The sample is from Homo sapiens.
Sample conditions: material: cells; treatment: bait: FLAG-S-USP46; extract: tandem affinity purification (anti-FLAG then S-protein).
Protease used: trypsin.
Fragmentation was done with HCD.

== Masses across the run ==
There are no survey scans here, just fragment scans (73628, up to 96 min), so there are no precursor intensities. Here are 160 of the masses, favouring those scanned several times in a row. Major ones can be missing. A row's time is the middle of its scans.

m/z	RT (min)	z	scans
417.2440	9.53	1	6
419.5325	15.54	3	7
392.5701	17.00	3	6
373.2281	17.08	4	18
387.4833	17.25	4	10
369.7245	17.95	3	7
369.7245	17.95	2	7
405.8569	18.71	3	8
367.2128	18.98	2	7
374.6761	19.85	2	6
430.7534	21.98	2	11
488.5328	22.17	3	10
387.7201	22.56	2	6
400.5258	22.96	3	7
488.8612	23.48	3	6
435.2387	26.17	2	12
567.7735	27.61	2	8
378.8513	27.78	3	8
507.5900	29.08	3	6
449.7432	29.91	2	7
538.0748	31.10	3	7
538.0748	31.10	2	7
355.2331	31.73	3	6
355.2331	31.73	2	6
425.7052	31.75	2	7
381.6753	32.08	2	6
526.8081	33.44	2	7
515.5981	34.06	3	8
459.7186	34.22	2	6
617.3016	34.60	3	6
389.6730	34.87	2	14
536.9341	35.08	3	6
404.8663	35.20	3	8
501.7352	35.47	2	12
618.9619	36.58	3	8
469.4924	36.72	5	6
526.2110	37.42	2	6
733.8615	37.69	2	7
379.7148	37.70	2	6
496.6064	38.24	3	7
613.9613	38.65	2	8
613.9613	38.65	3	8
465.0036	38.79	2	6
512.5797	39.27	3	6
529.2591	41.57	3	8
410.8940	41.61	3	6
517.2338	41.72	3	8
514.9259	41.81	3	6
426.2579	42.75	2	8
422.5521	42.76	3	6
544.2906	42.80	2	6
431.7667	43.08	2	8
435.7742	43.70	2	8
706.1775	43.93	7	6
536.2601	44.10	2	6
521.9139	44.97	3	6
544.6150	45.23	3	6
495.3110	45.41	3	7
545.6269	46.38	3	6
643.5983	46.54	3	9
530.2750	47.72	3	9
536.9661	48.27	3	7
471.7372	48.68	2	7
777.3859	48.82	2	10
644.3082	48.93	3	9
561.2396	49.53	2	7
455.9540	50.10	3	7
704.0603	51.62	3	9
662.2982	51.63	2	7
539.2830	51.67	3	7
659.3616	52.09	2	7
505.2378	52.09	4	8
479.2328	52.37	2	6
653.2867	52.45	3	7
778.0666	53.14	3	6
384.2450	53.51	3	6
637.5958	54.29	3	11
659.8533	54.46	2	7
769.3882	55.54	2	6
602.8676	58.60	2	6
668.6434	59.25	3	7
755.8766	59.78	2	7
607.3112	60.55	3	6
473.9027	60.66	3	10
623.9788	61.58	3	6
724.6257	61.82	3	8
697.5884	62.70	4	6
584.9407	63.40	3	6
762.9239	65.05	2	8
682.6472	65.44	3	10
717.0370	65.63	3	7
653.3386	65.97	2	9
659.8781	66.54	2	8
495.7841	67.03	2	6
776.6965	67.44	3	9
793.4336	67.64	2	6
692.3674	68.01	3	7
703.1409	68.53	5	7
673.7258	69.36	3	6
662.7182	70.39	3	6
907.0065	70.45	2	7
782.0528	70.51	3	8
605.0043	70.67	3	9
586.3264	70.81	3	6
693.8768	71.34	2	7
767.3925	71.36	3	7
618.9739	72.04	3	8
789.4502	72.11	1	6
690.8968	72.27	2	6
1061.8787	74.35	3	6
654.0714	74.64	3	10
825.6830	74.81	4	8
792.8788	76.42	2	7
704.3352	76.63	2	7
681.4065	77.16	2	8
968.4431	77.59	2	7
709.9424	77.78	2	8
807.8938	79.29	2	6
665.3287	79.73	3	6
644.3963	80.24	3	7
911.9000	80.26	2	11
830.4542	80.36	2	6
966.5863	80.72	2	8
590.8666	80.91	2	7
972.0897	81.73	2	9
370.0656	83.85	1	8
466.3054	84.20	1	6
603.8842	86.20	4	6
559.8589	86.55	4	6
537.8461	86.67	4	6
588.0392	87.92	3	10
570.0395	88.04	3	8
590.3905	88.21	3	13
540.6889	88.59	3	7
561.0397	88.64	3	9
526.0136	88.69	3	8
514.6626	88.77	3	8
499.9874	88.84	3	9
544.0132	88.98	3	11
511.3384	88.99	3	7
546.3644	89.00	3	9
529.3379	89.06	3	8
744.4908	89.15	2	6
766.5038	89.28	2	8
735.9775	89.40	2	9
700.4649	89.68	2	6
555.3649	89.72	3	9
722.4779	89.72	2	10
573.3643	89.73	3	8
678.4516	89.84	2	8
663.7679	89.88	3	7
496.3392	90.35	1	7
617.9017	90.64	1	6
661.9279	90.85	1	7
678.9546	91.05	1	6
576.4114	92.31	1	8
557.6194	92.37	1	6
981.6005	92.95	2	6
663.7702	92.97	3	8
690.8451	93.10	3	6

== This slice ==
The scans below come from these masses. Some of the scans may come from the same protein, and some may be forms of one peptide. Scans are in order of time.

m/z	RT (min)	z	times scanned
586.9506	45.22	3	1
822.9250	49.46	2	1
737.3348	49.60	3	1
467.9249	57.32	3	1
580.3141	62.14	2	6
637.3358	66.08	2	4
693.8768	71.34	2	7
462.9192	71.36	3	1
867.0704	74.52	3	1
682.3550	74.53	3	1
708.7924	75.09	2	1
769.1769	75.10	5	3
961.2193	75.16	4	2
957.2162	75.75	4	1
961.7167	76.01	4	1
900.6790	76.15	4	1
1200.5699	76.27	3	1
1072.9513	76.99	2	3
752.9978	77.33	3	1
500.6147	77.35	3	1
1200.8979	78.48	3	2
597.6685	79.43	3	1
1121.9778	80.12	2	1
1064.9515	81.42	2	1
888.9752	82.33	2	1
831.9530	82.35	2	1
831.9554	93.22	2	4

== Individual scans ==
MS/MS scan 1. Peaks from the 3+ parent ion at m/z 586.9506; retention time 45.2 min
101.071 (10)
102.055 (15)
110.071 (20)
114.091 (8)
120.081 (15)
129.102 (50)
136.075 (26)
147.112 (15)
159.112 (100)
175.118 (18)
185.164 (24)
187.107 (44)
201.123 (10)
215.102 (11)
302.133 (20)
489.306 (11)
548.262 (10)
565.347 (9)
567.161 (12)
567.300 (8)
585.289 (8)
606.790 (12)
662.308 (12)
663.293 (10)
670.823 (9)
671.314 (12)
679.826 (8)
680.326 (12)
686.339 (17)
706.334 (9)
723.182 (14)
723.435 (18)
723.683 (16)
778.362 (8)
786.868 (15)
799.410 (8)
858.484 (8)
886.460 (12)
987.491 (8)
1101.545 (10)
Sequence: SVDVEQNTSITHC[+57.0215]LR
How sure: confident
Protein: Ubiquitin carboxyl-terminal hydrolase 46 (USP46, P62068) (or a close relative)
Peak labels: Imm-Q 101.071, Imm-E 102.055, Imm-H 110.071, a2+ 159.112, y1+ 175.118, b2+ 187.107, internal SI 201.123, internal VD 215.102, b3+ 302.133, y4+ 585.289, y10-NH3++ 606.790, y11-H2O++ 670.823, y11-NH3++ 671.314, y11++ 679.826, y11++ isotope 680.326, y5+ 686.339, y13-NH3++ 778.362, y13++ 786.868, y6+ 799.410, y7+ 886.460, y8+ 987.491, y9+ 1101.545

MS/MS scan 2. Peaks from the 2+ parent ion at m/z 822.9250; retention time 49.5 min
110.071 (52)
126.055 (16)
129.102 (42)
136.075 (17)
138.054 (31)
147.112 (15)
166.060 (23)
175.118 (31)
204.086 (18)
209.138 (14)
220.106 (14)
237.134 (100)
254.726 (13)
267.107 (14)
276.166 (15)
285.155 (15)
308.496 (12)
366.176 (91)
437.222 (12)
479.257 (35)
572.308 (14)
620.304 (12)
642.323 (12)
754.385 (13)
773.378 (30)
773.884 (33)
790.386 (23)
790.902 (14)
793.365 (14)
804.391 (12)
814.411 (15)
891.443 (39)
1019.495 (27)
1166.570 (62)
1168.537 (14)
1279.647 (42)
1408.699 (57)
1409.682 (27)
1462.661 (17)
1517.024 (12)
Sequence: VHEIFQGTLTNETR
How sure: confident
Protein: Ubiquitin carboxyl-terminal hydrolase 46 (USP46, P62068) (or a close relative)
Peak labels: Imm-H 110.071, y1+ 175.118, a2+ 209.138, b2+ 237.134, internal HE 267.107, y2+ 276.166, b3+ 366.176, y8-H2O++ 437.222, b4+ 479.257, y5+ 620.304, b6+ 754.385, y13++ 773.378, y13++ isotope 773.884, precursor-NH3++ 814.411, y8+ 891.443, y9+ 1019.495, y10+ 1166.570, y11+ 1279.647, y12+ 1408.699

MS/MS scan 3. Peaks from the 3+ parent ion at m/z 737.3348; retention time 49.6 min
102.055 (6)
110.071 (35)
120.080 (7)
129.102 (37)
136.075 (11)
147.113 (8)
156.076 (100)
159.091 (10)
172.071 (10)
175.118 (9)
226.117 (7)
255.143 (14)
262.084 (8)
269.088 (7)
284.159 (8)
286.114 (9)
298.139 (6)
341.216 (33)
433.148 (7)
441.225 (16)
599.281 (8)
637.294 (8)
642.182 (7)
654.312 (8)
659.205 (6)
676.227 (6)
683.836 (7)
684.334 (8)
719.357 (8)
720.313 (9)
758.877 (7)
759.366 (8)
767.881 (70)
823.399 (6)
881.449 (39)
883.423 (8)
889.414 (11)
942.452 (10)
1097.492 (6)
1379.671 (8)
Sequence: NGNM[+15.9949]NEPAENNKPELTWVH
How sure: confident
Protein: Ubiquitin carboxyl-terminal hydrolase 46 (USP46, P62068)
Peak labels: Imm-E 102.055, Imm-H 110.071, y1+ 156.076, Imm-W 159.091, b2+ 172.071, y2+ 255.143, internal NM[+15.9949] 262.084, b3-NH3+ 269.088, b3+ 286.114, internal EPA 298.139, b4+ 433.148, y3+ 441.225, b6-NH3+ 659.205, b6+ 676.227, y11++ 683.836, y11++ isotope 684.334, y12++ 719.357, y13-H2O++ 758.877, y13-NH3++ 759.366, y13++ 767.881, y14-H2O++ 823.399, y7+ 881.449, y15++ 889.414

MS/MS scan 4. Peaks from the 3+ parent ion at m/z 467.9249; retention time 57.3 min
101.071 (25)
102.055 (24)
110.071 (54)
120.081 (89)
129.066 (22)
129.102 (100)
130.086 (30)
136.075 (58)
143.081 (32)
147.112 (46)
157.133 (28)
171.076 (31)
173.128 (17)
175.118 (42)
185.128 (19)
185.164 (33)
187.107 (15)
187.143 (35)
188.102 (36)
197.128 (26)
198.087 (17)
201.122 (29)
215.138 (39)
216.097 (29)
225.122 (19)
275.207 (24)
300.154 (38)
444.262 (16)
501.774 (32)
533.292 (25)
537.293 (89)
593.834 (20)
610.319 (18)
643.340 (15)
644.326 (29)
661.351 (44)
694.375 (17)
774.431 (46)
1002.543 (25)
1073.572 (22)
Sequence: NTIADILQEEKK
How sure: confident
Protein: Ubiquitin carboxyl-terminal hydrolase 46 (USP46, P62068)
Peak labels: Imm-Q 101.071, Imm-E 102.055, y1-H2O+ 129.102, y1-NH3+ 130.086, y1+ 147.112, internal IA-CO 157.133, internal IA 185.128, internal TI-CO 187.143, a2+ 188.102, internal TI-H2O 197.128, b2-H2O+ 198.087, internal TI 215.138, b2+ 216.097, y2+ 275.207, internal IAD 300.154, y7++ 444.262, y8++ 501.774, y4+ 533.292, y9++ 537.293, y10++ 593.834, b6-H2O+ 610.319, y5-H2O+ 643.340, y5-NH3+ 644.326, y5+ 661.351, y6+ 774.431, y8+ 1002.543, y9+ 1073.572

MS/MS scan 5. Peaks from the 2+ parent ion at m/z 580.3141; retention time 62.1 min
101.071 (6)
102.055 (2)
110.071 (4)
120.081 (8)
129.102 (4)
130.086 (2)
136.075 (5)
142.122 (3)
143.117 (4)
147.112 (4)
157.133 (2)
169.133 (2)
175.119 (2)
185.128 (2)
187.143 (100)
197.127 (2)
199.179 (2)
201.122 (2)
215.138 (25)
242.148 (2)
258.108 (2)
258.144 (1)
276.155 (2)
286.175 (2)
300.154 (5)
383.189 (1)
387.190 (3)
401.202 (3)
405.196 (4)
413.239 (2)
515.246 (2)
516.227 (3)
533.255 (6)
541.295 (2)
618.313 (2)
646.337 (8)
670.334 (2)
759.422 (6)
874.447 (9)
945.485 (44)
Sequence: TIADILQEEK
How sure: confident
Protein: Ubiquitin carboxyl-terminal hydrolase 46 (USP46, P62068)
Peak labels: Imm-Q 101.071, Imm-E 102.055, y1-H2O+ 129.102, y1-NH3+ 130.086, y1+ 147.112, internal IA-CO 157.133, internal IA 185.128, a2+ 187.143, b2-H2O+ 197.127, b2+ 215.138, internal LQ 242.148, internal QE 258.108, y2-H2O+ 258.144, y2+ 276.155, b3+ 286.175, internal IAD 300.154, b4-H2O+ 383.189, y3-H2O+ 387.190, b4+ 401.202, y3+ 405.196, internal IADI 413.239, y4-H2O+ 515.246, y4-NH3+ 516.227, y4+ 533.255, y5+ 646.337, y6+ 759.422, y7+ 874.447, y8+ 945.485

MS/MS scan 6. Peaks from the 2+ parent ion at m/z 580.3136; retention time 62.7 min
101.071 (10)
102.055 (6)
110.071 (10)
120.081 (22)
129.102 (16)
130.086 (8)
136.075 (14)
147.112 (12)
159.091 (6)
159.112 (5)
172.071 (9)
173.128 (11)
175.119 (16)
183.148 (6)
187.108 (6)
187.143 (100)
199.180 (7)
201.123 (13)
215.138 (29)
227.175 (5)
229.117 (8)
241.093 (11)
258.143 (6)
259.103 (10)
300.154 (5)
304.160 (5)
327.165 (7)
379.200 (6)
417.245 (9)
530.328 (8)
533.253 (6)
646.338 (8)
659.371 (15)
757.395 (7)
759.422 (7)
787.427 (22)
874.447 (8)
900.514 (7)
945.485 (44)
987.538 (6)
The same precursor as scan 5. The peaks in common include scan 5's b2+, y1+, y4+, y5+, y6+, y7+ and y8+.
Sequence: TIADILQEEK
How sure: confident
Protein: Ubiquitin carboxyl-terminal hydrolase 46 (USP46, P62068)
Peak labels: Imm-Q 101.071, Imm-E 102.055, y1-H2O+ 129.102, y1-NH3+ 130.086, y1+ 147.112, a2+ 187.143, internal IL-CO 199.180, internal DI-CO 201.123, b2+ 215.138, internal IL 227.175, internal DI 229.117, y2-H2O+ 258.143, internal IAD 300.154, y4+ 533.253, y5+ 646.338, y6+ 759.422, y7+ 874.447, y8+ 945.485

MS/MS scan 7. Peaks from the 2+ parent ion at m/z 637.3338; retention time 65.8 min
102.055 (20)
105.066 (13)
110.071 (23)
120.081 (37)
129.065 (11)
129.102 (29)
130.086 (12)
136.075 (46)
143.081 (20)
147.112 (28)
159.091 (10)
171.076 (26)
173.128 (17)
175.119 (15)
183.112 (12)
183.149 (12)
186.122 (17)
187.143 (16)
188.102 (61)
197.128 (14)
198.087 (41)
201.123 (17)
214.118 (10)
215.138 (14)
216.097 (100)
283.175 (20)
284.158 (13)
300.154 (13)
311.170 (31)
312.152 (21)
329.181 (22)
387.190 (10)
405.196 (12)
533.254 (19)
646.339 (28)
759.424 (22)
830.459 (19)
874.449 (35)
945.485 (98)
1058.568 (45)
Compared with scan 5, this peptide measures about 114.04 Da heavier. The peaks in common include that scan's y1+, y3+, y4+, y5+, y6+, y7+ and y8+. Shifted by that mass: scan 5's b2+ to 329.181 (b3+ here).
Sequence: NTIADILQEEK
How sure: confident
Protein: Ubiquitin carboxyl-terminal hydrolase 46 (USP46, P62068)
Peak labels: Imm-E 102.055, y1-H2O+ 129.102, y1-NH3+ 130.086, y1+ 147.112, internal TI-CO 187.143, a2+ 188.102, internal TI-H2O 197.128, b2-H2O+ 198.087, internal TI 215.138, b2+ 216.097, internal IAD 300.154, b3-H2O+ 311.170, b3-NH3+ 312.152, b3+ 329.181, y3-H2O+ 387.190, y3+ 405.196, y4+ 533.254, y5+ 646.339, y6+ 759.424, y7+ 874.449, y8+ 945.485, y9+ 1058.568

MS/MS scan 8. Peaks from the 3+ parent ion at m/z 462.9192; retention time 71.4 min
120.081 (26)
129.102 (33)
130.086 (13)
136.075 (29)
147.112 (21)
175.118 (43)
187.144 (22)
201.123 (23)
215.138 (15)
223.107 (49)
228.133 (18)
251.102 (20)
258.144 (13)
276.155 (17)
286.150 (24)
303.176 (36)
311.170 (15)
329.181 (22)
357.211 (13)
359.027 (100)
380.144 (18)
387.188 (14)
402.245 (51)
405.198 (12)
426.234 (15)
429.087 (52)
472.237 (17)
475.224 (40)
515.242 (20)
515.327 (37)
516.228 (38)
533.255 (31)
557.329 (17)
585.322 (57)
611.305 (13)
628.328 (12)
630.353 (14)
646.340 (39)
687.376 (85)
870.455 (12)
Against scan 7, the neutral mass is about 113.08 Da heavier. The peaks in common include scan 7's y1+, y3+, y4+ and y5+. Moved by the same mass: that scan's b2+ to 329.181 (b3+ here).
Sequence: LNTIADILQEEK
How sure: confident
Protein: Ubiquitin carboxyl-terminal hydrolase 46 (USP46, P62068)
Peak labels: y1-H2O+ 129.102, y1-NH3+ 130.086, y1+ 147.112, b2+ 228.133, y2-H2O+ 258.144, y2+ 276.155, b3-H2O+ 311.170, b3+ 329.181, y3-H2O+ 387.188, y3+ 405.198, y4-H2O+ 515.242, y4-NH3+ 516.228, y4+ 533.255, b6-NH3+ 611.305, b6+ 628.328, y5+ 646.340

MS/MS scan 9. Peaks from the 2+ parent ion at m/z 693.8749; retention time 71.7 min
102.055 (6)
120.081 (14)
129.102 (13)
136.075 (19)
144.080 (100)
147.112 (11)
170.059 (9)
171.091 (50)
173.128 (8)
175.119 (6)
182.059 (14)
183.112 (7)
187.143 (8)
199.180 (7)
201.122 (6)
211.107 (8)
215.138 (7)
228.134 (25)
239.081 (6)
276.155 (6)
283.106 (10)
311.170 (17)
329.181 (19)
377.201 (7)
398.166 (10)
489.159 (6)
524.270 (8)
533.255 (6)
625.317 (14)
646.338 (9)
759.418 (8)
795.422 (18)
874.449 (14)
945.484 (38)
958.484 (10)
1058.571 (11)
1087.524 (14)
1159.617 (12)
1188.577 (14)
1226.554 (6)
Same neutral mass as scan 8, at another charge and at about the same time. The peaks in common include scan 8's b2+, b3+, y1+, y2+, y4+ and y5+.
Sequence: LNTIADILQEEK
How sure: confident
Protein: Ubiquitin carboxyl-terminal hydrolase 46 (USP46, P62068)
Peak labels: Imm-E 102.055, y1-H2O+ 129.102, y1+ 147.112, b2-NH3+ 211.107, b2+ 228.134, y2+ 276.155, b3-H2O+ 311.170, b3+ 329.181, y4+ 533.255, y5+ 646.338, y6+ 759.418, y7+ 874.449, y8+ 945.484, y9+ 1058.571, y10+ 1159.617

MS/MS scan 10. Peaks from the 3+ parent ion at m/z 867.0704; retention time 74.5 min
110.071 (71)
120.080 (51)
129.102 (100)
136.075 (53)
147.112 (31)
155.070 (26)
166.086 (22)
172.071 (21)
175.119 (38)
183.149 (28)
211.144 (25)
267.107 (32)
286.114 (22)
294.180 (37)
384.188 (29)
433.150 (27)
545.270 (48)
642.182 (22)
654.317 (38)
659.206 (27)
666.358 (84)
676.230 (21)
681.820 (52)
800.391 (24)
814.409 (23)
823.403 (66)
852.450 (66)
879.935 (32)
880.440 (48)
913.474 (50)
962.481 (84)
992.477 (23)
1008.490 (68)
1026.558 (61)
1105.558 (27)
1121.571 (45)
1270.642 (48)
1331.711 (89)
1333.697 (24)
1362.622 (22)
Against scan 3, the neutral mass is about 389.21 Da heavier. Recurring here: scan 3's b2+, b3+, b4+ and b6+. Shifted by that mass, divided by the ion's charge: scan 3's y1+ to 545.270 (y4+ here), y7+ to 1270.642 (y10+ here), y13++ to 962.481 (y16++ here).
Sequence: NGNM[+15.9949]NEPAENNKPELTWVHEIF
How sure: fairly confident
Protein: Ubiquitin carboxyl-terminal hydrolase 46 (USP46, P62068)
Peak labels: Imm-H 110.071, Imm-F 120.080, y1+ 166.086, b2+ 172.071, b3+ 286.114, b4+ 433.150, y4+ 545.270, internal PAENNK 654.317, b6-NH3+ 659.206, b6+ 676.230, y16++ 962.481, y10+ 1270.642

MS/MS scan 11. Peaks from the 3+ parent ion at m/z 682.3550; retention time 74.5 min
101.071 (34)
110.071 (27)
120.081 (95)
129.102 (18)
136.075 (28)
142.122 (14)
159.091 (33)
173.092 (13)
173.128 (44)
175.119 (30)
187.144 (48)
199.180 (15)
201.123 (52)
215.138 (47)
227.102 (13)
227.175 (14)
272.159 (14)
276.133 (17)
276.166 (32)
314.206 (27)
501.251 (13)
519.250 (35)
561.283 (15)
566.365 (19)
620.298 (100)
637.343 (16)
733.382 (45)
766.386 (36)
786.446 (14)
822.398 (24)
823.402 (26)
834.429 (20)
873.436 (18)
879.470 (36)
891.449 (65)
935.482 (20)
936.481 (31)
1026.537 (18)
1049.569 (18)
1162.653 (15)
Compared with scan 2, this peptide measures about 400.21 Da heavier. Recurring here: scan 2's y1+, y2+, y5+ and y8+. Moved by the same mass: that scan's b2+ to 637.343 (b5+ here), b3+ to 766.386 (b6+ here), b4+ to 879.470 (b7+ here).
Sequence: LTWVHEIFQGTLTNETR
How sure: confident
Protein: Ubiquitin carboxyl-terminal hydrolase 46 (USP46, P62068)
Peak labels: Imm-Q 101.071, Imm-H 110.071, Imm-F 120.081, Imm-W 159.091, y1+ 175.119, a2+ 187.144, b2+ 215.138, internal GTL 272.159, internal FQ 276.133, y2+ 276.166, y4+ 519.250, y5+ 620.298, b5+ 637.343, y6+ 733.382, b6+ 766.386, y7+ 834.429, y8-H2O+ 873.436, b7+ 879.470, y8+ 891.449, b8+ 1026.537

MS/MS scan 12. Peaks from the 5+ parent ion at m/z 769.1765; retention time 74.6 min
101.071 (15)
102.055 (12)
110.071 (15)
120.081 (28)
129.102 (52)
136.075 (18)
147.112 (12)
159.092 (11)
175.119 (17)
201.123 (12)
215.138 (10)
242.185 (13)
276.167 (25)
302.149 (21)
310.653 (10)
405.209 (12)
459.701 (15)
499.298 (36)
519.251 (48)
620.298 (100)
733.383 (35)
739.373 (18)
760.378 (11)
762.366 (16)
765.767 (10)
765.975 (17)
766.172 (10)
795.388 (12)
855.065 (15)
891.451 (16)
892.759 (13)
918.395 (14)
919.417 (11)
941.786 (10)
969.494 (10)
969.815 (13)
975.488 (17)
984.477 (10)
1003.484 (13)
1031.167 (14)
Against scan 11, the neutral mass is about 1796.80 Da heavier. Recurring here: that scan's y1+, y2+, y4+, y5+, y6+ and y8+.
Sequence: LKN[+0.9840]GNM[+15.9949]NEPAENNKPELTWVHEIFQGTLTNETR
How sure: leaning
Could also be: LKNGN[+0.9840]M[+15.9949]NEPAENNKPELTWVHEIFQGTLTNETR [doubtful]; LKNGNM[+15.9949]N[+0.9840]EPAENNKPELTWVHEIFQGTLTNETR [doubtful]
Protein: Ubiquitin carboxyl-terminal hydrolase 46 (USP46, P62068)
Peak labels for the first candidate: Imm-Q 101.071, Imm-E 102.055, Imm-H 110.071, Imm-F 120.081, Imm-W 159.092, y1+ 175.119, internal LT 215.138, b2+ 242.185, y2+ 276.167, y5++ 310.653, y3+ 405.209, b8++ 459.701, y4+ 519.251, y5+ 620.298, y6+ 733.383, precursor-NH3^5 765.767, b22+++ 855.065, y8+ 891.451, b23+++ 892.759, b8+ 918.395, b24+++ 941.786, y25+++ 975.488, b25+++ 984.477, b26+++ 1003.484

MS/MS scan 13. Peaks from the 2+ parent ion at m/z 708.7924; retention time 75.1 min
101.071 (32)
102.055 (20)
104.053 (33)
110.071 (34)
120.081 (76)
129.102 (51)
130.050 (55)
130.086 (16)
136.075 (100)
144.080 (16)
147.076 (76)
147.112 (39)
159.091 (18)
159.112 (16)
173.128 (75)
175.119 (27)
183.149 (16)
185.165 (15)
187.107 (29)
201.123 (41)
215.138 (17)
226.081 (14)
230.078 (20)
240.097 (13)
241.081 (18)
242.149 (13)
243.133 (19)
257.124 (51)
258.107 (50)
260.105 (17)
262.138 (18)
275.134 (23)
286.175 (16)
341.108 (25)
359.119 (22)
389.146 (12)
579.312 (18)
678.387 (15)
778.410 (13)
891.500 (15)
Sequence: ENDLFDNYMQQ
How sure: tentative
Protein: Ubiquitin carboxyl-terminal hydrolase 46 (USP46, P62068), if the peptide is right
Peak labels: Imm-Q 101.071, a1+ 102.055, Imm-M 104.053, Imm-F 120.081, y1-NH3+ 130.050, Imm-Y 136.075, y1+ 147.076, b2-H2O+ 226.081, internal ND 230.078, y2-H2O+ 257.124, y2-NH3+ 258.107, internal MQ 260.105, y2+ 275.134, b3-H2O+ 341.108, b3+ 359.119, y3-NH3+ 389.146

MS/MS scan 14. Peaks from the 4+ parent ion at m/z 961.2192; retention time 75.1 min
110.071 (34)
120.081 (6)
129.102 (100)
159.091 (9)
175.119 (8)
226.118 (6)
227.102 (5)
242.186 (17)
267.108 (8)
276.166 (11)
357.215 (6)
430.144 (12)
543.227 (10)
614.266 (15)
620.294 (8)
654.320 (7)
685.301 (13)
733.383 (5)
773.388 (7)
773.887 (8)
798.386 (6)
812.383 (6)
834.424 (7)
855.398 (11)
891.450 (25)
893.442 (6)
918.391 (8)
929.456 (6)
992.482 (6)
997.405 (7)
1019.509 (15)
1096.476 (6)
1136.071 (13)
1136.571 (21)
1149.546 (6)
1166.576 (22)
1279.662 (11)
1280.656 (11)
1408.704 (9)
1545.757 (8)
Relative to scan 11, this peptide measures about 1796.80 Da heavier. Recurring here: that scan's y1+, y2+, y5+, y6+, y7+ and y8+.
Sequence: LKN[+0.9840]GNM[+15.9949]NEPAENNKPELTWVHEIFQGTLTNETR
How sure: leaning
Protein: Ubiquitin carboxyl-terminal hydrolase 46 (USP46, P62068), if the peptide is right
Peak labels: Imm-H 110.071, Imm-F 120.081, Imm-W 159.091, y1+ 175.119, internal EP 227.102, b2+ 242.186, internal HE 267.108, y2+ 276.166, b3+ 357.215, y5+ 620.294, internal PAENNK 654.320, y6+ 733.383, y13++ 773.388, y13++ isotope 773.887, y7+ 834.424, y8+ 891.450, b8+ 918.391, y9+ 1019.509, y19++ 1136.071, y19++ isotope 1136.571, y10-NH3+ 1149.546, y10+ 1166.576, y11+ 1279.662, y11+ isotope 1280.656, y12+ 1408.704, y13+ 1545.757

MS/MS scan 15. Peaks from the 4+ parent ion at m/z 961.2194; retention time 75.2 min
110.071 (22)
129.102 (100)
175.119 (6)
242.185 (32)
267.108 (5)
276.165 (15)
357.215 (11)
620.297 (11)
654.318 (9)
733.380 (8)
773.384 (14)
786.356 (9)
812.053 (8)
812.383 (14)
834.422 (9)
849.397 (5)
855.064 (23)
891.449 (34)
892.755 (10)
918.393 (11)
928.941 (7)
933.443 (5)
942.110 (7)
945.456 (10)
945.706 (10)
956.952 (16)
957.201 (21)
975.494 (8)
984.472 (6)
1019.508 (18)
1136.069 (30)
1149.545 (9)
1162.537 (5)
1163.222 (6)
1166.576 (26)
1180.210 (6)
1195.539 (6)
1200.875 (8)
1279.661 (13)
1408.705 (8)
Compared with scan 11, this peptide measures about 1796.81 Da heavier. Shared peaks include scan 11's y1+, y2+, y5+, y6+, y7+ and y8+.
Sequence: LKN[+0.9840]GNM[+15.9949]NEPAENNKPELTWVHEIFQGTLTNETR
How sure: leaning
Could also be: LKNGNM[+15.9949]N[+0.9840]EPAENNKPELTWVHEIFQGTLTNETR [doubtful]
Protein: Ubiquitin carboxyl-terminal hydrolase 46 (USP46, P62068), if the peptide is right
Peak labels for the first candidate: Imm-H 110.071, y1+ 175.119, b2+ 242.185, internal HE 267.108, y2+ 276.165, b3+ 357.215, y5+ 620.297, internal PAENNK 654.318, y6+ 733.380, y13++ 773.384, b14++ 786.356, b21+++ 812.053, b21+++ isotope 812.383, y7+ 834.422, b22+++ 855.064, y8+ 891.449, b23+++ 892.755, b8+ 918.393, precursor-NH3++++ 956.952, precursor-NH3++++ isotope 957.201, y25+++ 975.494, b25+++ 984.472, y9+ 1019.508, y19++ 1136.069, y10-NH3+ 1149.545, y30+++ 1162.537, y10+ 1166.576, y31+++ 1200.875, y11+ 1279.661, y12+ 1408.705

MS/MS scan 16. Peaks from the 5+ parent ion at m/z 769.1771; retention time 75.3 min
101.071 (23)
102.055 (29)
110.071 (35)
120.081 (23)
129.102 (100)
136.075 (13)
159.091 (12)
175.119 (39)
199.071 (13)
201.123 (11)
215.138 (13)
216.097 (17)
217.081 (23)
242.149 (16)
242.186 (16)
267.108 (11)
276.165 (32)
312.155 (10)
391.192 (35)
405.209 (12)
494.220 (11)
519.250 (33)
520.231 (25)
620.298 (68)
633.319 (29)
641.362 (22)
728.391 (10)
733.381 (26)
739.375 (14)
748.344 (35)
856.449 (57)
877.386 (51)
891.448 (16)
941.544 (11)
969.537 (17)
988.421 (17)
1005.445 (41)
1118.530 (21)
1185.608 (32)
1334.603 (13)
Sequence: LKN[+0.9840]GNM[+15.9949]NEPAENNKPELTWVHEIFQGTLTNETR
How sure: doubtful
Could also be: LKNGNM[+15.9949]NEPAENNKPELTWVHEIFQGTLTNETR via the M+1 peak [doubtful]; LKNGNM[+15.9949]N[+0.9840]EPAENNKPELTWVHEIFQGTLTNETR [doubtful]; LKNGNM[+15.9949]NEPAENN[+0.9840]KPELTWVHEIFQGTLTNETR [doubtful]
Protein: Ubiquitin carboxyl-terminal hydrolase 46 (USP46, P62068), if the peptide is right
Peak labels for the first candidate: Imm-Q 101.071, Imm-E 102.055, Imm-H 110.071, Imm-F 120.081, Imm-W 159.091, y1+ 175.119, b2+ 242.186, y2+ 276.165, y3+ 405.209, y4+ 519.250, y5+ 620.298, y6+ 733.381, y8+ 891.448

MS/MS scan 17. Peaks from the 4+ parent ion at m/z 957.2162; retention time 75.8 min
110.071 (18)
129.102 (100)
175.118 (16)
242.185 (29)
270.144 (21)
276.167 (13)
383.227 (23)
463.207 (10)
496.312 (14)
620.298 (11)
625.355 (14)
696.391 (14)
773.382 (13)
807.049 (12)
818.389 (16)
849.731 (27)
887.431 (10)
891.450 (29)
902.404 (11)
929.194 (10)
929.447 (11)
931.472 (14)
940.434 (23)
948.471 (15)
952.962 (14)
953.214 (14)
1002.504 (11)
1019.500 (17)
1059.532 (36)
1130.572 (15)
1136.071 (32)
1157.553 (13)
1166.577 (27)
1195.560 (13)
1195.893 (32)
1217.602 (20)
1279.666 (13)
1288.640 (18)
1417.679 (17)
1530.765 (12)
Compared with scan 11, this peptide measures about 1780.79 Da heavier. The peaks in common include that scan's y1+, y2+, y5+ and y8+.
Sequence: LKN[+0.9840]GNMNEPAENNKPELTWVHEIFQGTLTNETR
How sure: tentative
Could also be: LKNGNMN[+0.9840]EPAENNKPELTWVHEIFQGTLTNETR [doubtful]; LKNGN[+0.9840]MNEPAENNKPELTWVHEIFQGTLTNETR [doubtful]
Protein: Ubiquitin carboxyl-terminal hydrolase 46 (USP46, P62068)
Peak labels for the first candidate: Imm-H 110.071, y1+ 175.118, b2+ 242.185, y2+ 276.167, y5+ 620.298, y13++ 773.382, b22+++ 849.731, b23+++ 887.431, y8+ 891.450, b8+ 902.404, precursor-NH3++++ 952.962, precursor-NH3++++ isotope 953.214, y9+ 1019.500, y19++ 1136.071, y10+ 1166.577, y31+++ 1195.560, y31+++ isotope 1195.893, y11+ 1279.666

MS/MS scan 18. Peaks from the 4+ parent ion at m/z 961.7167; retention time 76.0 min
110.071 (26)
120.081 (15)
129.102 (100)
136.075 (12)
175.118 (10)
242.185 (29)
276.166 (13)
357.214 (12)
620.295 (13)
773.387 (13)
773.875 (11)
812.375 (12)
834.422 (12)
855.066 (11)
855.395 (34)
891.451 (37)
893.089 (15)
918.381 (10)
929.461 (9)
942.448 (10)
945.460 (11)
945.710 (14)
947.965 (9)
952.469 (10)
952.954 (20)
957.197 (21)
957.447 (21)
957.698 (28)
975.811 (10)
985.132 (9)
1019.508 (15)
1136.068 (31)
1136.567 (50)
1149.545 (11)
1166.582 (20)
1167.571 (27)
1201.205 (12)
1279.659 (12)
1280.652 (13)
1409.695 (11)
Sequence: LKN[+0.9840]GNM[+15.9949]NEPAENNKPELTWVHEIFQGTLTNETR via the M+2 peak
How sure: leaning
Protein: Ubiquitin carboxyl-terminal hydrolase 46 (USP46, P62068), if the peptide is right
Peak labels: Imm-H 110.071, Imm-F 120.081, y1+ 175.118, b2+ 242.185, y2+ 276.166, b3+ 357.214, y5+ 620.295, y13++ 773.387, y7+ 834.422, b22+++ 855.066, b22+++ isotope 855.395, y8+ 891.451, y9+ 1019.508, y19++ 1136.068, y19++ isotope 1136.567, y10-NH3+ 1149.545, y10+ 1166.582, y11+ 1279.659, y11+ isotope 1280.652

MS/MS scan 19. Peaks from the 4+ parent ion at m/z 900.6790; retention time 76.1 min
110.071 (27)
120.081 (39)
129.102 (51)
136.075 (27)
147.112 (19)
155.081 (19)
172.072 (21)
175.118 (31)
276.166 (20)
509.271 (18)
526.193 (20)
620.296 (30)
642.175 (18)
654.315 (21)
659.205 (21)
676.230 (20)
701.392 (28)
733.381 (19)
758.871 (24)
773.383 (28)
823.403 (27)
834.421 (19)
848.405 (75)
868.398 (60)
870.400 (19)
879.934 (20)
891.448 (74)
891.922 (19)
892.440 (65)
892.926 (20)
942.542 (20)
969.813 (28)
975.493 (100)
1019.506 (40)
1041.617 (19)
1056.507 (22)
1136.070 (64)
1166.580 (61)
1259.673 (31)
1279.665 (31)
Against scan 10, the neutral mass is about 1000.50 Da heavier. Shared peaks include scan 10's b2+ and b6+. Moved by the same mass: scan 10's y1+ to 1166.580 (y10+ here).
Sequence: NGNM[+15.9949]NEPAENNKPELTWVHEIFQGTLTNETR
How sure: fairly confident
Protein: Ubiquitin carboxyl-terminal hydrolase 46 (USP46, P62068)
Peak labels: Imm-H 110.071, Imm-F 120.081, b2+ 172.072, y1+ 175.118, y2+ 276.166, y5+ 620.296, internal PAENNK 654.315, b6-NH3+ 659.205, b6+ 676.230, y6+ 733.381, y13++ 773.383, y7+ 834.421, y8+ 891.448, y25+++ 975.493, y9+ 1019.506, y27+++ 1056.507, y19++ 1136.070, y10+ 1166.580, y11+ 1279.665

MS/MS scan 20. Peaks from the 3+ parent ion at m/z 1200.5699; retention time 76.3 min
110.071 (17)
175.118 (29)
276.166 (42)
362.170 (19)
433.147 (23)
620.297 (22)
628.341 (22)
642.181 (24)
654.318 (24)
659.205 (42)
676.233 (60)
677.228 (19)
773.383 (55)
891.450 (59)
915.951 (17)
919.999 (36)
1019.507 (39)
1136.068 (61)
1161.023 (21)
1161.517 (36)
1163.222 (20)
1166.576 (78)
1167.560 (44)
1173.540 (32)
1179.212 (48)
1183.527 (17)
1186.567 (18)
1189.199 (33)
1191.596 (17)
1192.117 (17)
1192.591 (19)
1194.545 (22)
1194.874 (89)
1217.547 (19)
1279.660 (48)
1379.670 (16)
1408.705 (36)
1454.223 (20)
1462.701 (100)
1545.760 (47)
Same neutral mass as scan 19, in a different charge state and at about the same time. The peaks in common include that scan's y2+, y5+, y8+, y9+, y10+, y11+, y13++ and y19++.
Sequence: NGNM[+15.9949]NEPAENNKPELTWVHEIFQGTLTNETR
How sure: fairly confident
Protein: Ubiquitin carboxyl-terminal hydrolase 46 (USP46, P62068)
Peak labels: Imm-H 110.071, y1+ 175.118, y2+ 276.166, b4+ 433.147, y5+ 620.297, internal PAENNK 654.318, b6-NH3+ 659.205, b6+ 676.233, y13++ 773.383, y8+ 891.450, y15++ 915.951, y9+ 1019.507, y19++ 1136.068, y10+ 1166.576, y20-NH3++ 1191.596, precursor-NH3+++ 1194.874, b21++ 1217.547, y11+ 1279.660, y12+ 1408.705, y25-NH3++ 1454.223, y13+ 1545.760

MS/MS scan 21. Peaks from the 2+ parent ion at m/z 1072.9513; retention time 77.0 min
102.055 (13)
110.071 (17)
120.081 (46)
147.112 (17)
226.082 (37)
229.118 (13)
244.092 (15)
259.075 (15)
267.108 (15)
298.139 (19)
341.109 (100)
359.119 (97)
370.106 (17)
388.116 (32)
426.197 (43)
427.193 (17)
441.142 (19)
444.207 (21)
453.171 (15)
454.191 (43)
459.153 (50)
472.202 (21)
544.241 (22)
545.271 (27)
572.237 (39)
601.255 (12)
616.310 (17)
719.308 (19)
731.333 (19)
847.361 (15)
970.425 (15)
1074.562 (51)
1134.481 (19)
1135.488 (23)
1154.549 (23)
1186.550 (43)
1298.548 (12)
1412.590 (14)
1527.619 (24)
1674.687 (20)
Sequence: ENDLFDNYM[+15.9949]QQDAHEFL
How sure: fairly confident
Protein: Ubiquitin carboxyl-terminal hydrolase 46 (USP46, P62068)
Peak labels: a1+ 102.055, Imm-H 110.071, Imm-F 120.081, b2-H2O+ 226.082, internal DL 229.118, b2+ 244.092, internal HE 267.108, b3-H2O+ 341.109, b3+ 359.119, a4+ 444.207, internal DAHE 453.171, b4-H2O+ 454.191, b4+ 472.202, y4+ 545.271, b5-H2O+ 601.255, y5+ 616.310, y6+ 731.333, y8-NH3+ 970.425, y9+ 1134.481, y9+ isotope 1135.488

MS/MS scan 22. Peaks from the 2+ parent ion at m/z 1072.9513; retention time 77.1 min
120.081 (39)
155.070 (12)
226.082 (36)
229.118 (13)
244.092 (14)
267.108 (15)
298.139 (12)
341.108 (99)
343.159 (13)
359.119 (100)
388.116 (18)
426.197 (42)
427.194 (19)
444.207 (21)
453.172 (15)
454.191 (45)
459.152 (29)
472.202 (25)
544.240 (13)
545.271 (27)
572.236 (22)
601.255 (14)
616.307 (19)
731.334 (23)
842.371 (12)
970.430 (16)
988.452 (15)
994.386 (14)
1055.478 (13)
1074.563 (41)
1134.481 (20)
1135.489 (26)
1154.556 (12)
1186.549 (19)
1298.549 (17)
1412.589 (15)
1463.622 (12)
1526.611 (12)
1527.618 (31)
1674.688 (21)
The same precursor as scan 21 and at about the same time. The peaks in common include scan 21's b2+, b3+, b4+, y4+, y5+, y6+ and y9+.
Sequence: ENDLFDNYM[+15.9949]QQDAHEFL
How sure: confident
Protein: Ubiquitin carboxyl-terminal hydrolase 46 (USP46, P62068)
Peak labels: Imm-F 120.081, b2-H2O+ 226.082, internal DL 229.118, b2+ 244.092, internal HE 267.108, b3-H2O+ 341.108, internal NDL 343.159, b3+ 359.119, a4+ 444.207, internal DAHE 453.172, b4-H2O+ 454.191, b4+ 472.202, y4+ 545.271, b5-H2O+ 601.255, y5+ 616.307, y6+ 731.334, y7-NH3+ 842.371, y8-NH3+ 970.430, y9+ 1134.481, y9+ isotope 1135.489, y12+ 1526.611

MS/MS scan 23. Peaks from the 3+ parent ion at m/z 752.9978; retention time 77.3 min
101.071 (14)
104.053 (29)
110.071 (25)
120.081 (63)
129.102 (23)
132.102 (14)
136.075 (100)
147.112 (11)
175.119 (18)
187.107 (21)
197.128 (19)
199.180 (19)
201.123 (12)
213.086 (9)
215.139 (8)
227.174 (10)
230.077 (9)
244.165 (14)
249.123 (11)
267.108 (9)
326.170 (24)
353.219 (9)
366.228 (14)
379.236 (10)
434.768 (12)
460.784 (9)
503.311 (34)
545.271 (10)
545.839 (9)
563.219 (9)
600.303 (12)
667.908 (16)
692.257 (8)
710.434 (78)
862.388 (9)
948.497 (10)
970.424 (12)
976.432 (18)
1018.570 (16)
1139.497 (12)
Sequence: KENDLFDNYMQQDAHEFL
How sure: fairly confident
Protein: Ubiquitin carboxyl-terminal hydrolase 46 (USP46, P62068)
Peak labels: Imm-Q 101.071, Imm-M 104.053, Imm-H 110.071, Imm-F 120.081, y1+ 132.102, Imm-Y 136.075, y4+ 545.271, b5+ 600.303, b7+ 862.388, y8-NH3+ 970.424, b8+ 976.432, b9+ 1139.497

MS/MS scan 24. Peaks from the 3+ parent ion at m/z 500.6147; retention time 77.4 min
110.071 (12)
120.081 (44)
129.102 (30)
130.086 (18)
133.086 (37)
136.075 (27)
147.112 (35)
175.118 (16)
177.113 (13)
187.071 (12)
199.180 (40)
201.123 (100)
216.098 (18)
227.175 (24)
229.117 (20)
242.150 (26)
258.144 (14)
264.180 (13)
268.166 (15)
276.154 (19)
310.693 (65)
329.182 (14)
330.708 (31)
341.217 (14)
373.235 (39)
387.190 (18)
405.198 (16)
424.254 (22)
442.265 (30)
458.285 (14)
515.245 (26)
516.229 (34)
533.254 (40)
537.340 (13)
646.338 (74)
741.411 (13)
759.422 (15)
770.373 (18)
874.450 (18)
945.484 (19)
Relative to scan 8, the neutral mass is about 113.09 Da heavier. Recurring here: that scan's y1+, y2+, y3+, y4+ and y5+. Shifted by that mass: scan 8's b2+ to 341.217 (b3+ here), b3+ to 442.265 (b4+ here), b6+ to 741.411 (b7+ here).
Sequence: LLNTIADILQEEK
How sure: confident
Protein: Ubiquitin carboxyl-terminal hydrolase 46 (USP46, P62068)
Peak labels: y1-H2O+ 129.102, y1-NH3+ 130.086, y1+ 147.112, internal AD 187.071, a2+ 199.180, internal DI-CO 201.123, internal NT 216.098, b2+ 227.175, internal DI 229.117, internal LQ 242.150, y2-H2O+ 258.144, y2+ 276.154, internal LNT 329.182, b3+ 341.217, y3-H2O+ 387.190, y3+ 405.198, b4-H2O+ 424.254, b4+ 442.265, y4-H2O+ 515.245, y4-NH3+ 516.229, y4+ 533.254, b5-H2O+ 537.340, y5+ 646.338, b7+ 741.411, y6+ 759.422, y7+ 874.450, y8+ 945.484

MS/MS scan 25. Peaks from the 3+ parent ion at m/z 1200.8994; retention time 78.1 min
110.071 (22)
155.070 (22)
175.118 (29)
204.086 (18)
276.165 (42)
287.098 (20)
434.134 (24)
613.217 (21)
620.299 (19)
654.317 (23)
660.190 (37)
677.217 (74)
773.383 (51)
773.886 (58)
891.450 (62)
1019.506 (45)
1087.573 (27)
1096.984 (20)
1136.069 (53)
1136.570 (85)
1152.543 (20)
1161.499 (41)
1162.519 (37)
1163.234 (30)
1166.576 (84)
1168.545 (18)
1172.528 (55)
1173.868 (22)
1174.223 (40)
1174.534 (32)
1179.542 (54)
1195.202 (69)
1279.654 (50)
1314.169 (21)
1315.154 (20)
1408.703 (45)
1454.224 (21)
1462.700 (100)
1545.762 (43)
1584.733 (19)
Against scan 20, this peptide measures about 0.99 Da heavier. The peaks in common include scan 20's y8+, y9+, y10+, y11+, y12+, y13+, y13++ and y19++. Shifted by that mass: scan 20's b4+ to 434.134, b6+ to 677.217.
Sequence: N[+0.9840]GNM[+15.9949]NEPAENNKPELTWVHEIFQGTLTNETR
How sure: leaning
Could also be: NGN[+0.9840]M[+15.9949]NEPAENNKPELTWVHEIFQGTLTNETR [doubtful]
Protein: Ubiquitin carboxyl-terminal hydrolase 46 (USP46, P62068)
Peak labels for the first candidate: Imm-H 110.071, y1+ 175.118, y2+ 276.165, b3+ 287.098, b4+ 434.134, b6-CH4SO+ 613.217, y5+ 620.299, internal PAENNK 654.317, b6-NH3+ 660.190, b6+ 677.217, y13++ 773.383, y13++ isotope 773.886, y8+ 891.450, y9+ 1019.506, b19++ 1096.984, y19++ 1136.069, y19++ isotope 1136.570, b20++ 1161.499, y10+ 1166.576, y11+ 1279.654, y22++ 1314.169, y12+ 1408.703, y25-NH3++ 1454.224, y13+ 1545.762

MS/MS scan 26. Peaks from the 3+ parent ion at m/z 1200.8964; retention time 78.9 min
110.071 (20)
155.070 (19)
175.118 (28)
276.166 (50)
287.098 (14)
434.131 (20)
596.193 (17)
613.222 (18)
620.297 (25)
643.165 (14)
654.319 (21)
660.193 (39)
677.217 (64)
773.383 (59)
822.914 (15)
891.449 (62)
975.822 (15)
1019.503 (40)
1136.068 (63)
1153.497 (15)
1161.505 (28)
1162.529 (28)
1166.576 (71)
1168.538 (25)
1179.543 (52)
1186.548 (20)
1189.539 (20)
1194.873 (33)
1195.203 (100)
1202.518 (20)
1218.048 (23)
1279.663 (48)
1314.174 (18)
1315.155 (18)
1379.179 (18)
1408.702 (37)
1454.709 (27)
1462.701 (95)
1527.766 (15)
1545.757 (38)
Relative to scan 20, this peptide measures about 0.98 Da heavier. Shared peaks include that scan's y8+, y9+, y10+, y11+, y12+, y13+, y13++ and y19++. Moved by the same mass, divided by the ion's charge: scan 20's b4+ to 434.131, b6+ to 677.217, b21++ to 1218.048.
Sequence: N[+0.9840]GNM[+15.9949]NEPAENNKPELTWVHEIFQGTLTNETR
How sure: leaning
Could also be: NGN[+0.9840]M[+15.9949]NEPAENNKPELTWVHEIFQGTLTNETR [doubtful]
Protein: Ubiquitin carboxyl-terminal hydrolase 46 (USP46, P62068)
Peak labels for the first candidate: Imm-H 110.071, y1+ 175.118, y2+ 276.166, b3+ 287.098, b4+ 434.131, b6-CH4SO+ 613.222, y5+ 620.297, internal PAENNK 654.319, b6-NH3+ 660.193, b6+ 677.217, y13++ 773.383, y14++ 822.914, y8+ 891.449, y9+ 1019.503, y19++ 1136.068, b20++ 1161.505, y10+ 1166.576, b21++ 1218.048, y11+ 1279.663, y12+ 1408.702, y13+ 1545.757

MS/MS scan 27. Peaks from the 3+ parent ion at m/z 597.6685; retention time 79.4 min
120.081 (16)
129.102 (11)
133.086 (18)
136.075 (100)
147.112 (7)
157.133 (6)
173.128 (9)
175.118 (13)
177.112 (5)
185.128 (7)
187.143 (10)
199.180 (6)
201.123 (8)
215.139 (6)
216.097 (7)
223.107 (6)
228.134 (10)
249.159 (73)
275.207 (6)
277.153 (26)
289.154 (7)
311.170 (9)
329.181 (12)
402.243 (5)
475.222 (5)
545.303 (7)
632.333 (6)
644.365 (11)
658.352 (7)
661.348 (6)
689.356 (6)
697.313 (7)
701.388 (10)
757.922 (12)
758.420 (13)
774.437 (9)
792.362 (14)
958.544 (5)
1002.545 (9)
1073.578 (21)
Against scan 4, the neutral mass is about 389.23 Da heavier. Recurring here: scan 4's y1+, y2+, y5+, y6+, y8+ and y9+.
Sequence: YLLNTIADILQEEKK
How sure: confident
Protein: Ubiquitin carboxyl-terminal hydrolase 46 (USP46, P62068)
Peak labels: y1-H2O+ 129.102, Imm-Y 136.075, y1+ 147.112, internal IA-CO 157.133, internal IA 185.128, internal TI-CO 187.143, internal TI 215.139, internal NT 216.097, internal LN 228.134, a2+ 249.159, y2+ 275.207, b2+ 277.153, internal LNT-H2O 311.170, internal LNT 329.181, y11++ 644.365, y5+ 661.348, y12++ 701.388, y13++ 757.922, y13++ isotope 758.420, y6+ 774.437, y8+ 1002.545, y9+ 1073.578

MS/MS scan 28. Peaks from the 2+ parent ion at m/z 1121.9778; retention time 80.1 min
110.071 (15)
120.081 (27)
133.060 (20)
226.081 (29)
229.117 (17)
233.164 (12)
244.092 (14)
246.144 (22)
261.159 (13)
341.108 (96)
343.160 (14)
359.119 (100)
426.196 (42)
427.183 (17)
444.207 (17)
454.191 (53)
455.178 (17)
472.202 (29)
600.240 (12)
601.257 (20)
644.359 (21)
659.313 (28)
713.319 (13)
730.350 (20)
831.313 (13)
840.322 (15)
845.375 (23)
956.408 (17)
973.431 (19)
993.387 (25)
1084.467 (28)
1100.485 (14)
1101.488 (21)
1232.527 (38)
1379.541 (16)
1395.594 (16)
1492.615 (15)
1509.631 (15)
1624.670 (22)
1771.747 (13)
Compared with scan 21, the neutral mass is about 98.05 Da heavier. The peaks in common include scan 21's b2+, b3+ and b4+. Shifted by that mass: that scan's y9+ to 1232.527 (y10+ here).
Sequence: ENDLFDNYMQQDAHEFLN
How sure: confident
Protein: Ubiquitin carboxyl-terminal hydrolase 46 (USP46, P62068)
Peak labels: Imm-H 110.071, Imm-F 120.081, y1+ 133.060, b2-H2O+ 226.081, y2-NH3+ 229.117, internal LF-CO 233.164, b2+ 244.092, y2+ 246.144, internal LF 261.159, b3-H2O+ 341.108, internal NDL 343.160, b3+ 359.119, a4+ 444.207, b4-H2O+ 454.191, b4-NH3+ 455.178, b4+ 472.202, b5-H2O+ 601.257, y5+ 659.313, y6-NH3+ 713.319, y6+ 730.350, b7-NH3+ 831.313, y7+ 845.375, y8-NH3+ 956.408, y8+ 973.431, b8-H2O+ 993.387, y9-NH3+ 1084.467, y9+ 1101.488, y10+ 1232.527, y11+ 1395.594, y12-NH3+ 1492.615, y12+ 1509.631, y13+ 1624.670, y14+ 1771.747

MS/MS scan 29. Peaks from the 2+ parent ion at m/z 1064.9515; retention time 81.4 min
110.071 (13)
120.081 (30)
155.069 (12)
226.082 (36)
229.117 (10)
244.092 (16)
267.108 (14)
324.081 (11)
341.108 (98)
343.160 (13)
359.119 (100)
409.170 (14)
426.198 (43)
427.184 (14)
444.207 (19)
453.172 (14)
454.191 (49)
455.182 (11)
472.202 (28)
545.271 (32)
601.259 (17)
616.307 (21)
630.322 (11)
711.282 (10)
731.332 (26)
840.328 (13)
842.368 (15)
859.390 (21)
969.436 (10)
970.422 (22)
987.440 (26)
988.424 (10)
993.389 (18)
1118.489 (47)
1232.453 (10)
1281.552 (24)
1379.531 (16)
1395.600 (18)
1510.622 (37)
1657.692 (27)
Against scan 21, the neutral mass is about 16.00 Da lighter. The peaks in common include that scan's b2+, b3+, b4+, y4+, y5+ and y6+. Shifted by that mass: scan 21's y9+ to 1118.489.
Sequence: ENDLFDNYMQQDAHEFL
How sure: confident
Protein: Ubiquitin carboxyl-terminal hydrolase 46 (USP46, P62068)
Peak labels: Imm-H 110.071, Imm-F 120.081, b2-H2O+ 226.082, internal DL 229.117, b2+ 244.092, internal HE 267.108, b3-H2O+ 341.108, internal NDL 343.160, b3+ 359.119, a4+ 444.207, internal DAHE 453.172, b4-H2O+ 454.191, b4+ 472.202, y4+ 545.271, b5-H2O+ 601.259, y5+ 616.307, y6+ 731.332, y7-NH3+ 842.368, y7+ 859.390, y8-H2O+ 969.436, y8-NH3+ 970.422, b8-H2O+ 993.389, y9+ 1118.489, y10+ 1281.552, y11+ 1395.600, y12+ 1510.622, y13+ 1657.692

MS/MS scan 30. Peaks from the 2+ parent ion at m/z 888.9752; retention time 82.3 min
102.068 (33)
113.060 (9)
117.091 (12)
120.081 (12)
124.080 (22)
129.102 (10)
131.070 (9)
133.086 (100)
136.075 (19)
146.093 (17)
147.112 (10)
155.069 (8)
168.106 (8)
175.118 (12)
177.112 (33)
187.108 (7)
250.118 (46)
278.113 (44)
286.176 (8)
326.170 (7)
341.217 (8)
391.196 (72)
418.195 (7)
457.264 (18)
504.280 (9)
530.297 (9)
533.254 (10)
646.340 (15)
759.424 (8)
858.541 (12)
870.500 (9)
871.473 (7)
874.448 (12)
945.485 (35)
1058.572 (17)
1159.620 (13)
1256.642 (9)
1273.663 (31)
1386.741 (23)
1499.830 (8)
Against scan 24, the neutral mass is about 277.11 Da heavier. Recurring here: that scan's y1+, y4+, y5+, y6+, y7+ and y8+. Moved by the same mass: that scan's b2+ to 504.280 (b4+ here).
Sequence: NYLLNTIADILQEEK
How sure: confident
Protein: Ubiquitin carboxyl-terminal hydrolase 46 (USP46, P62068)
Peak labels: y1-H2O+ 129.102, Imm-Y 136.075, y1+ 147.112, a2+ 250.118, b2+ 278.113, internal TIA 286.176, internal LLN 341.217, b3+ 391.196, b4+ 504.280, y4+ 533.254, y5+ 646.340, y6+ 759.424, y7+ 874.448, y8+ 945.485, y9+ 1058.572, y10+ 1159.620, y11-NH3+ 1256.642, y11+ 1273.663, y12+ 1386.741, y13+ 1499.830

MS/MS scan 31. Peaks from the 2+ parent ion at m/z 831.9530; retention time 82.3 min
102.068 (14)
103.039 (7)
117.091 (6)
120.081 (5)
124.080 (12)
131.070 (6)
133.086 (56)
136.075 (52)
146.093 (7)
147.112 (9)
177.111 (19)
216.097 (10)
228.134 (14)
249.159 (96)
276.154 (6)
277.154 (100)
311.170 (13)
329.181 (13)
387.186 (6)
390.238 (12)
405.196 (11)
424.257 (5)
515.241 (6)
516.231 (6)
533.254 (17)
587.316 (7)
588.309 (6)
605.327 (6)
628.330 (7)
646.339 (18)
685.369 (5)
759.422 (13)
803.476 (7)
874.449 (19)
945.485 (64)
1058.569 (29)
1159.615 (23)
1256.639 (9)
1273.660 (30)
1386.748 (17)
Compared with scan 30, this peptide measures about 114.04 Da lighter. The peaks in common include scan 30's y5+, y6+, y7+, y8+, y9+, y10+, y11+ and y12+. Moved by the same mass: that scan's b3+ to 277.154 (b2+ here), b4+ to 390.238 (b3+ here).
Sequence: YLLNTIADILQEEK
How sure: confident
Protein: Ubiquitin carboxyl-terminal hydrolase 46 (USP46, P62068)
Peak labels: Imm-Y 136.075, y1+ 147.112, internal NT 216.097, internal LN 228.134, a2+ 249.159, y2+ 276.154, b2+ 277.154, internal LNT-H2O 311.170, internal LNT 329.181, y3-H2O+ 387.186, b3+ 390.238, y3+ 405.196, y4-H2O+ 515.241, y4-NH3+ 516.231, y4+ 533.254, b5-H2O+ 587.316, b5+ 605.327, y5-H2O+ 628.330, y5+ 646.339, y6+ 759.422, y7+ 874.449, y8+ 945.485, y9+ 1058.569, y10+ 1159.615, y11-NH3+ 1256.639, y11+ 1273.660, y12+ 1386.748

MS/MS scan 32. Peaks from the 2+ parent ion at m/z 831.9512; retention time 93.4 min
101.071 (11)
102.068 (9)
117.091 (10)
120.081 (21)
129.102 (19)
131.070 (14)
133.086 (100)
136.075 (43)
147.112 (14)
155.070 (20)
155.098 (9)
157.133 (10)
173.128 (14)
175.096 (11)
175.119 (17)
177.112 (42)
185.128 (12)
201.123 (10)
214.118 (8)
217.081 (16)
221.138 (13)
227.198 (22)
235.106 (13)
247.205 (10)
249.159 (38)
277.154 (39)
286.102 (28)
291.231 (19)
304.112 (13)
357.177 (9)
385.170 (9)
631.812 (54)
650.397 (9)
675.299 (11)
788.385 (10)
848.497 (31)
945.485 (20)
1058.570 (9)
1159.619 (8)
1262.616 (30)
The same precursor as scan 31, but 11 min later. The peaks in common include scan 31's b2+, y1+, y8+, y9+ and y10+.
Sequence: YLLNTIADILQEEK
How sure: fairly confident
Protein: Ubiquitin carboxyl-terminal hydrolase 46 (USP46, P62068)
Peak labels: Imm-Q 101.071, y1-H2O+ 129.102, Imm-Y 136.075, y1+ 147.112, a2+ 249.159, b2+ 277.154, y8+ 945.485, y9+ 1058.570, y10+ 1159.619

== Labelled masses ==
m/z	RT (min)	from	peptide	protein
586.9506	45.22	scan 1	SVDVEQNTSITHC[+57.0215]LR	USP46 (or a close relative)
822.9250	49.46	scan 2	VHEIFQGTLTNETR	USP46 (or a close relative)
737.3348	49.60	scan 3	NGNM[+15.9949]NEPAENNKPELTWVH	USP46
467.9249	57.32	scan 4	NTIADILQEEKK	USP46
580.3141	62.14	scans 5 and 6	TIADILQEEK	USP46
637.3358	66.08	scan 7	NTIADILQEEK	USP46
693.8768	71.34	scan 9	LNTIADILQEEK	USP46
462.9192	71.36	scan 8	LNTIADILQEEK	USP46
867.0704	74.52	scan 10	NGNM[+15.9949]NEPAENNKPELTWVHEIF	USP46
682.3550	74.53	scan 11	LTWVHEIFQGTLTNETR	USP46
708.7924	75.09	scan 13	ENDLFDNYMQQ (uncertain)	USP46, if the peptide is right
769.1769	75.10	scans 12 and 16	LKN[+0.9840]GNM[+15.9949]NEPAENNKPELTWVHEIFQGTLTNETR (site uncertain)	USP46
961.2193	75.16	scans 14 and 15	LKN[+0.9840]GNM[+15.9949]NEPAENNKPELTWVHEIFQGTLTNETR (uncertain)	USP46, if the peptide is right
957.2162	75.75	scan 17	LKN[+0.9840]GNMNEPAENNKPELTWVHEIFQGTLTNETR (site uncertain)	USP46
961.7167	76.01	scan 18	LKN[+0.9840]GNM[+15.9949]NEPAENNKPELTWVHEIFQGTLTNETR via the M+2 peak (uncertain)	USP46, if the peptide is right
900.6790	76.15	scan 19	NGNM[+15.9949]NEPAENNKPELTWVHEIFQGTLTNETR	USP46
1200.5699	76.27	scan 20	NGNM[+15.9949]NEPAENNKPELTWVHEIFQGTLTNETR	USP46
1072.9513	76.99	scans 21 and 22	ENDLFDNYM[+15.9949]QQDAHEFL	USP46
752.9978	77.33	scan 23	KENDLFDNYMQQDAHEFL	USP46
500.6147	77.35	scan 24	LLNTIADILQEEK	USP46
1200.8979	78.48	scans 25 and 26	N[+0.9840]GNM[+15.9949]NEPAENNKPELTWVHEIFQGTLTNETR (site uncertain)	USP46
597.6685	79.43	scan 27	YLLNTIADILQEEKK	USP46
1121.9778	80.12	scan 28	ENDLFDNYMQQDAHEFLN	USP46
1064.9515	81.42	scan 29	ENDLFDNYMQQDAHEFL	USP46
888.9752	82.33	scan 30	NYLLNTIADILQEEK	USP46
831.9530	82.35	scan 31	YLLNTIADILQEEK	USP46
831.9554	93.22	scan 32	YLLNTIADILQEEK	USP46

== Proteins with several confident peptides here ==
- Scans 1, 2, 3, 4, 5, 6, 7, 8, 9, 10, 11, 12, 17, 19, 20, 21, 22, 23, 24, 25, 26, 27, 28, 29, 30, 31 and 32: 18 peptides of Ubiquitin carboxyl-terminal hydrolase 46 (USP46, P62068). These scans cover residues 108-141, 149-181 and 199-213 of its 366 residues. 2 of the peptides could also come from a close relative. Scans 13, 14, 15, 16 and 18 may belong here too.